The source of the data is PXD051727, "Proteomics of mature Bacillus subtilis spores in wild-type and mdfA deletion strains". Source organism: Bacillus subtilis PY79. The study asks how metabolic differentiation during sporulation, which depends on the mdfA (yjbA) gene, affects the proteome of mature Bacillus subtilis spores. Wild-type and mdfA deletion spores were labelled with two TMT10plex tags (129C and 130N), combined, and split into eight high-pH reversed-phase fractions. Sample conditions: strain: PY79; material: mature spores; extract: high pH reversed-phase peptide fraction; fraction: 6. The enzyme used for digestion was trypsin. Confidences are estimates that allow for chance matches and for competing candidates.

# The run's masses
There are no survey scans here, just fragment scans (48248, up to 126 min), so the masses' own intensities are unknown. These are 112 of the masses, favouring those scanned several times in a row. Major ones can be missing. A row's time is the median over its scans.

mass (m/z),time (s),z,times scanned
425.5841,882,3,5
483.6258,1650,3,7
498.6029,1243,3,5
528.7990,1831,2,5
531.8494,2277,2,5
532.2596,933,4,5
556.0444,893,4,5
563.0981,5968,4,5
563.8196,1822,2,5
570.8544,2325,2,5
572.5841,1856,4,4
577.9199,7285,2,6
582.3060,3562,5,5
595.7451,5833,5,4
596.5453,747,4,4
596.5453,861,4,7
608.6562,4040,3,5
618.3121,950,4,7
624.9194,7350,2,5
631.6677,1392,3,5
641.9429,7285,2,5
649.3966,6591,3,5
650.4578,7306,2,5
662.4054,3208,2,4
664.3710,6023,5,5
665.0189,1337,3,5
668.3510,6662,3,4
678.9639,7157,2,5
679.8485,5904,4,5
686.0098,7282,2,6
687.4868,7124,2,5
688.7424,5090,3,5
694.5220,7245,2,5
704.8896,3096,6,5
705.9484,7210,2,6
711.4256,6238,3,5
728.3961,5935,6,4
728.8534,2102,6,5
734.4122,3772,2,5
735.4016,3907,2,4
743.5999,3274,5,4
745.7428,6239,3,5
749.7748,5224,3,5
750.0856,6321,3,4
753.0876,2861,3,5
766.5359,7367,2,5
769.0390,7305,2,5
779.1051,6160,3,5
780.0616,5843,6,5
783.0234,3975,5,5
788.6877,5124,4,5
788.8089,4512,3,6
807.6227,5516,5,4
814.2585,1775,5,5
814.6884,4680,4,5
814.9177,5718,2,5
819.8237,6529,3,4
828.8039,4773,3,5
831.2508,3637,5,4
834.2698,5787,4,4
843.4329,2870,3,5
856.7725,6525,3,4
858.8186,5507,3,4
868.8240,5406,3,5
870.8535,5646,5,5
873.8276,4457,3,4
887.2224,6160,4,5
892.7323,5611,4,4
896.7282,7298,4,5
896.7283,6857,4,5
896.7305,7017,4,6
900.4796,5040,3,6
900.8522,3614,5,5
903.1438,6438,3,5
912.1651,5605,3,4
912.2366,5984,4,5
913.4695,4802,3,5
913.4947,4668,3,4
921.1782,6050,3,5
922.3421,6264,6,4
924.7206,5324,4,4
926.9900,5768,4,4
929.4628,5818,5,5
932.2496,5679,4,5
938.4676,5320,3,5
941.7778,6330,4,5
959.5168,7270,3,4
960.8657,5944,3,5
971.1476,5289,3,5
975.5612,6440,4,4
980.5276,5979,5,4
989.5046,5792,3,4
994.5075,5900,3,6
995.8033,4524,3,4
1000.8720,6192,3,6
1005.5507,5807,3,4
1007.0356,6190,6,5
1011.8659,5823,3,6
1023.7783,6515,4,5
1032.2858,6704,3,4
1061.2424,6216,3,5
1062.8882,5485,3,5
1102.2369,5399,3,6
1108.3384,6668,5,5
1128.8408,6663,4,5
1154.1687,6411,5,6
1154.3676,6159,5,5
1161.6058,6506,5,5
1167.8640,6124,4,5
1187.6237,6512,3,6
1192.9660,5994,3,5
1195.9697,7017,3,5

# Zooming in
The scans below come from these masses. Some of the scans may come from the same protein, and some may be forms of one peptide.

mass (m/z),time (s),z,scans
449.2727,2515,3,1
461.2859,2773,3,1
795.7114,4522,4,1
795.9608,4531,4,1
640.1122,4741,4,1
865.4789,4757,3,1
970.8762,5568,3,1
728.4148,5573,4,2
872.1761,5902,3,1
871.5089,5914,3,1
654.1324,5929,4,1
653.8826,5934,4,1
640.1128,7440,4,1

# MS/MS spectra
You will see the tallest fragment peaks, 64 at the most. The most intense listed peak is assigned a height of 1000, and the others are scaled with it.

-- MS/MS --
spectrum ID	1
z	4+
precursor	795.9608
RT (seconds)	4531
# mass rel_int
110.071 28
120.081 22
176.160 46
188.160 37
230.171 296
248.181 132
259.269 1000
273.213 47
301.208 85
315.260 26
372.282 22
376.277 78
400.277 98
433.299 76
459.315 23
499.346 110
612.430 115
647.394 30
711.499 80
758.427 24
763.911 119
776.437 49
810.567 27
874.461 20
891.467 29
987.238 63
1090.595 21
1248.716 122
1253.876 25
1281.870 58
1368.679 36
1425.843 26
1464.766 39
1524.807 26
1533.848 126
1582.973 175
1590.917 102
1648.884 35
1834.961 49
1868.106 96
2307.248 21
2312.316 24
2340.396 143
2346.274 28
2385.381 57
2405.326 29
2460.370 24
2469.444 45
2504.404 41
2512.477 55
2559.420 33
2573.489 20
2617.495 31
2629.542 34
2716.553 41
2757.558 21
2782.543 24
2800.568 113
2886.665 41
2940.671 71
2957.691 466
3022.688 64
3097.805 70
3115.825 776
Potential peptides:
* [+229.1629]-AVVIVVNK[+229.1629]WDAVDK[+229.1629]DESTM[+15.9949]K[+229.1629] at M+1 (prob. 99%)
From: GTPase Der (der, P50743)
Fragment assignments:
230.171: whole tag
273.213: a1+
301.208: b1+
372.282: a2+
376.277: y1+
400.277: b2+
459.315: y2-CH4SO+
499.346: b3+
612.430: b4+
647.394: y4-CH4SO+
711.499: b5+
763.911: y9++
776.437: y5-CH4SO+
810.567: b6+
891.467: y6-CH4SO+
1248.716: y7-CH4SO+
1253.876: a8+
1281.870: b8+
1533.848: y10-CH4SO+
1582.973: b10+
1648.884: y11-CH4SO+
1834.961: y12-CH4SO+
1868.106: b13+
2340.396: b15+
2405.326: y15-CH4SO+
2469.444: b16+
2504.404: y16-CH4SO+
2617.495: y17-CH4SO+
2716.553: y18-CH4SO+

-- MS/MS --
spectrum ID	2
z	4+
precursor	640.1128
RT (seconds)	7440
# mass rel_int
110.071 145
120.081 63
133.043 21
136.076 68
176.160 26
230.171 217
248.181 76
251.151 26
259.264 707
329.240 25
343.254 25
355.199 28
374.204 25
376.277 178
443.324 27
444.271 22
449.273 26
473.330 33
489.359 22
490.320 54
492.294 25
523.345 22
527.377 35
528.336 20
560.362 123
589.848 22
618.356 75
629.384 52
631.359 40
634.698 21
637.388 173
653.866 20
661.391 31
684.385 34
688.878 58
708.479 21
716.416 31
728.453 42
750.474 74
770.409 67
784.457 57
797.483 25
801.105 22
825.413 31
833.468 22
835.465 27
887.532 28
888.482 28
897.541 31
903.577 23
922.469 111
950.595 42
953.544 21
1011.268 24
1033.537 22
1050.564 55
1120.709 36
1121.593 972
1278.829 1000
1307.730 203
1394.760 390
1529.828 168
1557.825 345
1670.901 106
Potential peptides:
* [+229.1629]-LK[+229.1629]EEGYESYLHLFNK[+229.1629] (prob. 99%)
From: Peptide methionine sulfoxide reductase MsrB (msrB, P54155)
Fragment assignments:
110.071: imm H
120.081: imm F
136.076: imm Y
230.171: whole tag
343.254: b1+
376.277: y1+
444.271: y5++
490.320: y2+
492.294: y6-NH3++
589.848: b6++
637.388: y3+
688.878: b8-H2O++
750.474: y4+
770.409: b9-H2O++
887.532: y5+
1307.730: b7+
1394.760: b8+
1529.828: a9+
1557.825: b9+
1670.901: b10+

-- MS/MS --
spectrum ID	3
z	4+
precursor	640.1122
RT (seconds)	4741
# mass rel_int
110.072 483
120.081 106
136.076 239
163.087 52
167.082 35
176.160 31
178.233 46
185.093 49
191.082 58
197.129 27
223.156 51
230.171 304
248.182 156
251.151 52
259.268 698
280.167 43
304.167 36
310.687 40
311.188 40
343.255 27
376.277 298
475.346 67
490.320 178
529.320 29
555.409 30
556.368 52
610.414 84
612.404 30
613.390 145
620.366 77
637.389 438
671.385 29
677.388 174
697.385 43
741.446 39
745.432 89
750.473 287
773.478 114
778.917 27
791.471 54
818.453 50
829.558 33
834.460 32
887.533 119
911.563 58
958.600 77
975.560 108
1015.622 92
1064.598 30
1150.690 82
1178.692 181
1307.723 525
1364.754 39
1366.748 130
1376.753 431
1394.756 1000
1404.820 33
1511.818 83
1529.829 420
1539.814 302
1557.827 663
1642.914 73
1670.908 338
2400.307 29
The same precursor as scan 2, but 45 min earlier. Shared peaks include that scan's b8+, b9+, b10+, y1+, y2+, y3+, y4+ and y5+.
Potential peptides:
* [+229.1629]-LK[+229.1629]EEGYESYLHLFNK[+229.1629] (prob. 99%)
From: Peptide methionine sulfoxide reductase MsrB (msrB, P54155)
Fragment assignments:
110.072: imm H
120.081: imm F
136.076: imm Y
223.156: LH-CO internal
230.171: whole tag
251.151: LH internal
310.687: y3-NH3++
343.255: b1+
376.277: y1+
490.320: y2+
620.366: y3-NH3+
637.389: y3+
750.473: y4+
829.558: b3+
887.533: y5+
958.600: b4+
1015.622: b5+
1150.690: a6+
1178.692: b6+
1307.723: b7+
1376.753: b8-H2O+
1394.756: b8+
1529.829: a9+
1539.814: b9-H2O+
1557.827: b9+
1642.914: a10+
1670.908: b10+

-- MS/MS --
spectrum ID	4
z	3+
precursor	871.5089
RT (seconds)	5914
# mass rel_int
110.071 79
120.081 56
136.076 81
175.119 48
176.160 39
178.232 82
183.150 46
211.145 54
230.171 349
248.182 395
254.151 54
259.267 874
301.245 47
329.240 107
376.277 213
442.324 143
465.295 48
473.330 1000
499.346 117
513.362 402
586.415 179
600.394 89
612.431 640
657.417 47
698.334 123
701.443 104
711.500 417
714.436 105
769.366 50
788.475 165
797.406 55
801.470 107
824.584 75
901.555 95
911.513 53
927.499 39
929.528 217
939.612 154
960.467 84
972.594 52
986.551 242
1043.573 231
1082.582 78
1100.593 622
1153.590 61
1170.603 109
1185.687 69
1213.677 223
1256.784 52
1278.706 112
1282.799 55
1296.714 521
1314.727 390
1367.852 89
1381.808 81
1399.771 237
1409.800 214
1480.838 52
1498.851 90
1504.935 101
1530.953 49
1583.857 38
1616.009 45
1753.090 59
Potential peptides:
* [+229.1629]-IGVTGGSQGGGLTIAAAALSDIPK[+229.1629] (prob. 98%)
From: Cephalosporin-C deacetylase (cah, P94388)
Fragment assignments:
183.150: IP-CO internal
211.145: IP internal
230.171: whole tag
376.277: y1+
473.330: y2+
499.346: b3+
586.415: y3+
600.394: b4+
657.417: b5+
701.443: y4+
714.436: b6+
788.475: y5+
801.470: b7+
901.555: y6+
911.513: b8-H2O+
929.528: b8+
972.594: y7+
986.551: b9+
1043.573: b10+
1082.582: b11-H2O+
1100.593: b11+
1185.687: a12+
1213.677: b12+
1296.714: b13-H2O+
1314.727: b13+
1409.800: b14-H2O+
1480.838: b15-H2O+
1498.851: b15+

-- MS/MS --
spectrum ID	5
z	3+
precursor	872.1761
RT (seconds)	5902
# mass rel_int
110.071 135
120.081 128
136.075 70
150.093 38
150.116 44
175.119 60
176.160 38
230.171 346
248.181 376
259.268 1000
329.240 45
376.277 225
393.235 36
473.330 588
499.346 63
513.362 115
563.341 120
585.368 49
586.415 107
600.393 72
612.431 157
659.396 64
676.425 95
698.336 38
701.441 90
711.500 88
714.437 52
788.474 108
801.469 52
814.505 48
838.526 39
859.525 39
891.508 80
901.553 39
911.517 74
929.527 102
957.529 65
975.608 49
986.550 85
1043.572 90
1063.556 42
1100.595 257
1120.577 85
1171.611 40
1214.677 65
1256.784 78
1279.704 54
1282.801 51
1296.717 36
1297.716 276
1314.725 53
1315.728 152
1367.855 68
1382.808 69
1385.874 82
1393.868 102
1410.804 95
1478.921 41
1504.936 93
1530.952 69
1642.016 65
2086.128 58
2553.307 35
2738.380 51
Potential peptides:
* [+229.1629]-IGVTGGSQGGGLTIAAAALSDIPK[+229.1629] at M+2 (prob. 99%)
From: Cephalosporin-C deacetylase (cah, P94388)
Fragment assignments:
230.171: whole tag
376.277: y1+
473.330: y2+
499.346: b3+
586.415: y3+
600.393: b4+
701.441: y4+
714.437: b6+
788.474: y5+
801.469: b7+
901.553: y6+
911.517: b8-H2O+
929.527: b8+
986.550: b9+
1043.572: b10+
1100.595: b11+
1296.717: b13-H2O+
1297.716: b13-H2O+ isotope
1314.725: b13+
1315.728: b13+ isotope
1382.808: y12-NH3+

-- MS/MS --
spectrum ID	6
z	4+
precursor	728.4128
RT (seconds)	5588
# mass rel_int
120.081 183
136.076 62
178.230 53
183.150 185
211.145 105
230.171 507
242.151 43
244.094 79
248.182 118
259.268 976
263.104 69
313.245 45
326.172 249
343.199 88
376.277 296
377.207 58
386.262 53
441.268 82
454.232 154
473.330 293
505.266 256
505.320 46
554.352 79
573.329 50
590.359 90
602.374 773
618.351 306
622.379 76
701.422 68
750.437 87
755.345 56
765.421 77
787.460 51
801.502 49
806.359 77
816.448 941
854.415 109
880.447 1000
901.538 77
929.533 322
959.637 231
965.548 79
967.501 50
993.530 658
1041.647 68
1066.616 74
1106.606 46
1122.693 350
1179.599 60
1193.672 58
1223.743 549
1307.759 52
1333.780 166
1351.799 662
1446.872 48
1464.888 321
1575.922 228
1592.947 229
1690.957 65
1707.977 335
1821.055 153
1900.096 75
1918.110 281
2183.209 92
Potential peptides:
* [+229.1629]-M[+15.9949]QLFDLPLDQLQTYK[+229.1629]PEK[+229.1629] (prob. 99%)
From: Cephalosporin-C deacetylase (cah, P94388)
Fragment assignments:
120.081: imm F
136.076: imm Y
183.150: LP-CO internal
211.145: LP internal
230.171: whole tag
242.151: QL internal
244.094: DQ internal
263.104: FD internal
326.172: DLP internal
343.199: LQT internal
376.277: y1+
377.207: b1+
441.268: b2-CH4SO+
454.232: PLDQ internal
505.266: b2+
505.320: y2+
554.352: b3-CH4SO+
590.359: a3+
602.374: y3+
618.351: b3+
622.379: TYK[+229.1629] internal
701.422: b4-CH4SO+
750.437: QTYK[+229.1629] internal
765.421: b4+
816.448: b5-CH4SO+
880.447: b5+
929.533: b6-CH4SO+
959.637: y4+
993.530: b6+
1122.693: y5+
1223.743: y6+
1351.799: y7+
1446.872: y8-H2O+
1464.888: y8+
1575.922: y9-NH3+
1592.947: y9+
1690.957: y10-NH3+
1707.977: y10+
1821.055: y11+
1900.096: y12-H2O+
1918.110: y12+

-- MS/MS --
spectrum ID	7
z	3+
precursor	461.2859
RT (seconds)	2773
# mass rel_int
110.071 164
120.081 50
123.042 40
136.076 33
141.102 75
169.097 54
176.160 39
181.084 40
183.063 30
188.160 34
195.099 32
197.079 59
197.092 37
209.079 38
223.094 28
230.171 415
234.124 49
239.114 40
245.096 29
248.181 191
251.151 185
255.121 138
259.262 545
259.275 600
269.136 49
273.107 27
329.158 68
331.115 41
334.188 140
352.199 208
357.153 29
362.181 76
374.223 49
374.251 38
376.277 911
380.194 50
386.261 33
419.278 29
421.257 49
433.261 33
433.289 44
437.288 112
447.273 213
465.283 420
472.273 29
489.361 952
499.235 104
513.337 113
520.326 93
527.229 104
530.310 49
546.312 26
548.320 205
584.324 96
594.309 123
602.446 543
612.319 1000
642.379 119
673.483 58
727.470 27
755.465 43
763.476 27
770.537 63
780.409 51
Potential peptides:
* IHTLM[+15.9949]PAIIK[+229.1629] (prob. 99%)
From: GTPase Der (der, P50743)
Fragment assignments:
110.071: imm H
141.102: PA-CO internal
169.097: PA internal
230.171: whole tag
239.114: HT internal
245.096: M[+15.9949]P internal
251.151: b2+
334.188: b3-H2O+
352.199: b3+
376.277: y1+
437.288: a4+
447.273: b4-H2O+
465.283: b4+
489.361: y2+
499.235: HTLM[+15.9949] internal
548.320: b5-CH4SO+
584.324: a5+
594.309: b5-H2O+
602.446: y3+
612.319: b5+
673.483: y4+
770.537: y5+
780.409: b7+

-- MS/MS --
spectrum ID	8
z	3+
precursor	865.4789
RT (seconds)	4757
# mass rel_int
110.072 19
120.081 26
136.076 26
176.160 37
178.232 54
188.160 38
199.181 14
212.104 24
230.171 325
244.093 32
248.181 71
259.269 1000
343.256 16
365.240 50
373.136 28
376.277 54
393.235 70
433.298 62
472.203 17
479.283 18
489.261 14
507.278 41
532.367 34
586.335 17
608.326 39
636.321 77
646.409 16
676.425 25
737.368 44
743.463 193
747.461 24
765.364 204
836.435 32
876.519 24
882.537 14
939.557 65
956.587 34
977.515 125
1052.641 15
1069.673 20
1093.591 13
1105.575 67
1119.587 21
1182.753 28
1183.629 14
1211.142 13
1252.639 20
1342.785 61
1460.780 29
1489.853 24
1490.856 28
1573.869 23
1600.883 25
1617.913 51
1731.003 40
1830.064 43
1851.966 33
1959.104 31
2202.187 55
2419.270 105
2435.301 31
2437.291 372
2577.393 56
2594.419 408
Potential peptides:
* [+229.1629]-YNEEVIQFC[+57.0215]LIGRPNVGK[+229.1629] (prob. 99%)
From: GTPase Der (der, P50743)
Fragment assignments:
120.081: imm F
136.076: imm Y
230.171: whole tag
365.240: a1+
373.136: NEE internal
376.277: y1+
393.235: b1+
433.298: y2+
472.203: NEEV internal
479.283: a2+
507.278: b2+
532.367: y3+
608.326: a3+
636.321: b3+
646.409: y4+
737.368: a4+
743.463: y5+
765.364: b4+
882.537: y6-NH3+
939.557: y7-NH3+
956.587: y7+
977.515: b6+
1052.641: y8-NH3+
1069.673: y8+
1105.575: b7+
1182.753: y9+
1252.639: b8+
1342.785: y10+
1489.853: y11+
1490.856: y11+ isotope
1600.883: y12-NH3+
1617.913: y12+
1731.003: y13+
1830.064: y14+
1851.966: b13+
1959.104: y15+
2202.187: y17+
2594.419: parent+

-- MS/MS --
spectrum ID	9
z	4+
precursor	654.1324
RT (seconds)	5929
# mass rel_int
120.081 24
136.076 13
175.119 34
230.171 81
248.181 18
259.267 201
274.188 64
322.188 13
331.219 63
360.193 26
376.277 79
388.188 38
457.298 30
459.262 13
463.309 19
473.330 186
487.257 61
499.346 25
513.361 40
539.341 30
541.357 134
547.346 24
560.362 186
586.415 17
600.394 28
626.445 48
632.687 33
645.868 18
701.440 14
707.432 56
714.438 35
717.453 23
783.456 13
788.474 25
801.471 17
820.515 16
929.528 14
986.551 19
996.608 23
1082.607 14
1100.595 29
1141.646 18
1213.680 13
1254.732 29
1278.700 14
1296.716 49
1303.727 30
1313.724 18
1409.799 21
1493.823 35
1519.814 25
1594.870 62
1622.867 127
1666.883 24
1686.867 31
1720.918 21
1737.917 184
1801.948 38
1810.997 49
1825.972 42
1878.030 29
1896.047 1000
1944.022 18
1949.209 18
Potential peptides:
* [+229.1629]-IGVTGGSQGGGLTIAAAALSDIPK[+229.1629] at M+1 (prob. 99%)
From: Cephalosporin-C deacetylase (cah, P94388)
Fragment assignments:
230.171: whole tag
376.277: y1+
473.330: y2+
499.346: b3+
586.415: y3+
600.394: b4+
701.440: y4+
714.438: b6+
783.456: b7-H2O+
788.474: y5+
801.471: b7+
929.528: b8+
986.551: b9+
1100.595: b11+
1213.680: b12+
1296.716: b13-H2O+
1409.799: b14-H2O+

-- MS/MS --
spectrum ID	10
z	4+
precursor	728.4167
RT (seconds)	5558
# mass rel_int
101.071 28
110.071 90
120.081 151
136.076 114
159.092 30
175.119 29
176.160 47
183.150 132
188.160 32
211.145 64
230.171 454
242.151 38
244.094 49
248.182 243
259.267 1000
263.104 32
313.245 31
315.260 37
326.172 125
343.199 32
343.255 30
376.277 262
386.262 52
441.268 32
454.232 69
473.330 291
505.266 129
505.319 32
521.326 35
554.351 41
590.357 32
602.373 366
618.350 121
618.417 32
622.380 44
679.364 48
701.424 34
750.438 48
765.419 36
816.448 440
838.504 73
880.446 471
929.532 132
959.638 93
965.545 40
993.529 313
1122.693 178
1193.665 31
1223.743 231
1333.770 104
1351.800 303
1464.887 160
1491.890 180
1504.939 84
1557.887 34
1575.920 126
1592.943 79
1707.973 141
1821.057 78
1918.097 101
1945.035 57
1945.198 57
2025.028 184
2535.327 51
The same precursor as scan 6. Shared peaks include scan 6's y5+, y6+, y7+, y8+, y9+, y10+, y11+ and y12+.
Potential peptides:
* [+229.1629]-M[+15.9949]QLFDLPLDQLQTYK[+229.1629]PEK[+229.1629] (prob. 90%)
From: Cephalosporin-C deacetylase (cah, P94388)
Fragment assignments:
101.071: imm Q
120.081: imm F
136.076: imm Y
183.150: LP-CO internal
211.145: LP internal
230.171: whole tag
242.151: QL internal
244.094: DQ internal
263.104: FD internal
326.172: DLP internal
343.199: LQT internal
376.277: y1+
441.268: b2-CH4SO+
454.232: PLDQ internal
505.266: b2+
505.319: y2+
521.326: YK[+229.1629] internal
554.351: b3-CH4SO+
590.357: a3+
602.373: y3+
618.350: b3+
622.380: TYK[+229.1629] internal
701.424: b4-CH4SO+
750.438: QTYK[+229.1629] internal
765.419: b4+
816.448: b5-CH4SO+
880.446: b5+
929.532: b6-CH4SO+
959.638: y4+
993.529: b6+
1122.693: y5+
1223.743: y6+
1351.800: y7+
1464.887: y8+
1575.920: y9-NH3+
1592.943: y9+
1707.973: y10+
1821.057: y11+
1918.097: y12+

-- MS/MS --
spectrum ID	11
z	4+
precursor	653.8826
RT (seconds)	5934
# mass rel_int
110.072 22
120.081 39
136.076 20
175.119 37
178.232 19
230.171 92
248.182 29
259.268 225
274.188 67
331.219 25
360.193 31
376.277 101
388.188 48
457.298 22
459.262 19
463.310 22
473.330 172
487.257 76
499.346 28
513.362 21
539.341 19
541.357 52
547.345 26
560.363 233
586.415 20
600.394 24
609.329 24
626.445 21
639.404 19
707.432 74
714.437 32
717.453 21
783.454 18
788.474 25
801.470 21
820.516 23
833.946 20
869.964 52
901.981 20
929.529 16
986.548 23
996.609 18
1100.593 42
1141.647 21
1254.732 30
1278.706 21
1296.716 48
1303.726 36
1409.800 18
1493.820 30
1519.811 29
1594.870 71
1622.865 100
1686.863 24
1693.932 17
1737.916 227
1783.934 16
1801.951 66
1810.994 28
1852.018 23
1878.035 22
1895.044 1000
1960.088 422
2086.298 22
The same neutral mass as scan 4, at another charge and at about the same time. Shared peaks include scan 4's b7+, b8+, b9+, b11+, y1+, y2+, y3+ and y5+.
Potential peptides:
* [+229.1629]-IGVTGGSQGGGLTIAAAALSDIPK[+229.1629] (prob. 90%)
From: Cephalosporin-C deacetylase (cah, P94388)
Fragment assignments:
230.171: whole tag
376.277: y1+
473.330: y2+
499.346: b3+
586.415: y3+
600.394: b4+
639.404: b5-H2O+
714.437: b6+
783.454: b7-H2O+
788.474: y5+
801.470: b7+
929.529: b8+
986.548: b9+
1100.593: b11+
1296.716: b13-H2O+
1409.800: b14-H2O+
1895.044: b20-NH3+

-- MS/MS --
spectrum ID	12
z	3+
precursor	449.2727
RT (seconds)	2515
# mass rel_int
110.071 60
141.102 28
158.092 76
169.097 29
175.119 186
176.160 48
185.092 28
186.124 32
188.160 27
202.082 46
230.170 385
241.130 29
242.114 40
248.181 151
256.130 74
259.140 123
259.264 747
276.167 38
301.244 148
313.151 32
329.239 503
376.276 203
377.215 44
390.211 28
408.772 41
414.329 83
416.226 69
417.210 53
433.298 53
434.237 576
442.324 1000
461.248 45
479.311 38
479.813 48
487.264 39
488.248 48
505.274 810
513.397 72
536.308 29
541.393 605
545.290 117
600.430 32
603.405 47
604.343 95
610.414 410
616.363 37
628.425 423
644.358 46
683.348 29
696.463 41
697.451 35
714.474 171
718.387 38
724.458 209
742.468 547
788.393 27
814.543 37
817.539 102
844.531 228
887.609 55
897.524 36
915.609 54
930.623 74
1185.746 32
Potential peptides:
* [+229.1629]-VIVSNVAGTTR (prob. 99%)
From: GTPase Der (der, P50743)
Fragment assignments:
158.092: y1-NH3+
175.119: y1+
202.082: SN internal
230.170: whole tag
259.140: y2-NH3+
276.167: y2+
301.244: a1+
329.239: b1+
377.215: y3+
414.329: a2+
416.226: y4-H2O+
417.210: y4-NH3+
434.237: y4+
442.324: b2+
487.264: y5-H2O+
488.248: y5-NH3+
505.274: y5+
513.397: a3+
541.393: b3+
600.430: a4+
604.343: y6+
610.414: b4-H2O+
628.425: b4+
714.474: a5+
718.387: y7+
724.458: b5-H2O+
742.468: b5+
788.393: y8-NH3+

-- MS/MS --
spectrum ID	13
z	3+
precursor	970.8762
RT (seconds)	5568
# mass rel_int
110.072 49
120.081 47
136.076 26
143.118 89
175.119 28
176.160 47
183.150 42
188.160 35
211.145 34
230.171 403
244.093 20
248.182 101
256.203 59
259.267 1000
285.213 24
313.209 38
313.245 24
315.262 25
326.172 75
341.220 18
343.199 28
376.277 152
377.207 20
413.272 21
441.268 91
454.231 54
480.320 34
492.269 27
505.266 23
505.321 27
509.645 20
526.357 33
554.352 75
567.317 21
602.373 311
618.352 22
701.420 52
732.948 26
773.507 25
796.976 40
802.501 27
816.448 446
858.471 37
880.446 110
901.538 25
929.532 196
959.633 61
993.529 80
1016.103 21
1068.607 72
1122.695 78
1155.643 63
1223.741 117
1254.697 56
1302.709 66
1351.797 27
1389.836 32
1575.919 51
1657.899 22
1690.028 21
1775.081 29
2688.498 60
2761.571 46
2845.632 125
The same neutral mass as scan 6, at another charge and at about the same time. The peaks in common include scan 6's b6+, y1+, y2+, y3+, y4+, y5+, y6+ and y7+.
Potential peptides:
* [+229.1629]-M[+15.9949]QLFDLPLDQLQTYK[+229.1629]PEK[+229.1629] (prob. 99%)
From: Cephalosporin-C deacetylase (cah, P94388)
Fragment assignments:
120.081: imm F
136.076: imm Y
230.171: whole tag
326.172: DLP internal
343.199: LQT internal
376.277: y1+
377.207: b1+
441.268: b2-CH4SO+
454.231: PLDQ internal
480.320: y4++
505.266: b2+
505.321: y2+
554.352: b3-CH4SO+
567.317: PLDQL internal
602.373: y3+
618.352: b3+
701.420: b4-CH4SO+
732.948: y8++
796.976: y9++
816.448: b5-CH4SO+
880.446: b5+
929.532: b6-CH4SO+
959.633: y4+
993.529: b6+
1016.103: y13++
1122.695: y5+
1223.741: y6+
1254.697: b9-CH4SO+
1351.797: y7+
1575.919: y9-NH3+

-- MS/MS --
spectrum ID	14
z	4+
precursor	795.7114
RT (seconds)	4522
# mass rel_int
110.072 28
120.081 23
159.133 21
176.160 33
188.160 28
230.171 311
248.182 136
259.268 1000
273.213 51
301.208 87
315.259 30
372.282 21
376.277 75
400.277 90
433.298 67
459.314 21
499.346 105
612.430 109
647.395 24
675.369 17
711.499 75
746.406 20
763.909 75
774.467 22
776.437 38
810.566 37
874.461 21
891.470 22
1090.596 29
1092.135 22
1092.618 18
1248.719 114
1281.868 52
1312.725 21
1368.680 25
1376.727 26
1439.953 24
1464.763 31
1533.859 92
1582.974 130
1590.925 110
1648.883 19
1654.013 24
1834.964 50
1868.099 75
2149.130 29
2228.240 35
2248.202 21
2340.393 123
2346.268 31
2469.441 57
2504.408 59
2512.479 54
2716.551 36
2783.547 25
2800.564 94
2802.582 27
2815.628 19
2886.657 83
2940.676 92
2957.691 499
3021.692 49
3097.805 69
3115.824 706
Potential peptides:
* [+229.1629]-AVVIVVNK[+229.1629]WDAVDK[+229.1629]DESTM[+15.9949]K[+229.1629] (prob. 99%)
From: GTPase Der (der, P50743)
Fragment assignments:
230.171: whole tag
273.213: a1+
301.208: b1+
372.282: a2+
376.277: y1+
400.277: b2+
459.314: y2-CH4SO+
499.346: b3+
612.430: b4+
647.395: y4-CH4SO+
711.499: b5+
763.909: y9++
776.437: y5-CH4SO+
810.566: b6+
891.470: y6-CH4SO+
1248.719: y7-CH4SO+
1281.868: b8+
1312.725: y7+
1533.859: y10-CH4SO+
1582.974: b10+
1648.883: y11-CH4SO+
1654.013: b11+
1834.964: y12-CH4SO+
1868.099: b13+
2340.393: b15+
2469.441: b16+
2504.408: y16-CH4SO+
2716.551: y18-CH4SO+
2815.628: y19-CH4SO+

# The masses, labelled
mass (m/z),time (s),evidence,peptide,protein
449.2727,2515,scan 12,[+229.1629]-VIVSNVAGTTR,der
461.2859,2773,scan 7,IHTLM[+15.9949]PAIIK[+229.1629],der
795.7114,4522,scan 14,[+229.1629]-AVVIVVNK[+229.1629]WDAVDK[+229.1629]DESTM[+15.9949]K[+229.1629],der
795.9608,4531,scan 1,[+229.1629]-AVVIVVNK[+229.1629]WDAVDK[+229.1629]DESTM[+15.9949]K[+229.1629] at M+1,der
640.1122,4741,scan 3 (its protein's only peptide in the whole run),[+229.1629]-LK[+229.1629]EEGYESYLHLFNK[+229.1629],msrB (rests on one peptide)
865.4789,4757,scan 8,[+229.1629]-YNEEVIQFC[+57.0215]LIGRPNVGK[+229.1629],der
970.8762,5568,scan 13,[+229.1629]-M[+15.9949]QLFDLPLDQLQTYK[+229.1629]PEK[+229.1629],cah
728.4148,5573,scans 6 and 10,[+229.1629]-M[+15.9949]QLFDLPLDQLQTYK[+229.1629]PEK[+229.1629],cah
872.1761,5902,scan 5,[+229.1629]-IGVTGGSQGGGLTIAAAALSDIPK[+229.1629] at M+2,cah
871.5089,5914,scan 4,[+229.1629]-IGVTGGSQGGGLTIAAAALSDIPK[+229.1629],cah
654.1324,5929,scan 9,[+229.1629]-IGVTGGSQGGGLTIAAAALSDIPK[+229.1629] at M+1,cah
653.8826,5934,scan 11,[+229.1629]-IGVTGGSQGGGLTIAAAALSDIPK[+229.1629],cah
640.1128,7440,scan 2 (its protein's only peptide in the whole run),[+229.1629]-LK[+229.1629]EEGYESYLHLFNK[+229.1629],msrB (rests on one peptide)

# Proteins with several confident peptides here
- Scans 1, 7, 8, 12 and 14: 4 peptides of GTPase Der (der, P50743). These scans cover residues 171-188, 201-211, 288-307 and 336-345 of its 436 residues.
- Scans 4, 5, 6, 9, 10, 11 and 13: 2 peptides of Cephalosporin-C deacetylase (cah, P94388). These scans cover residues 1-18 and 175-198 of its 318 residues.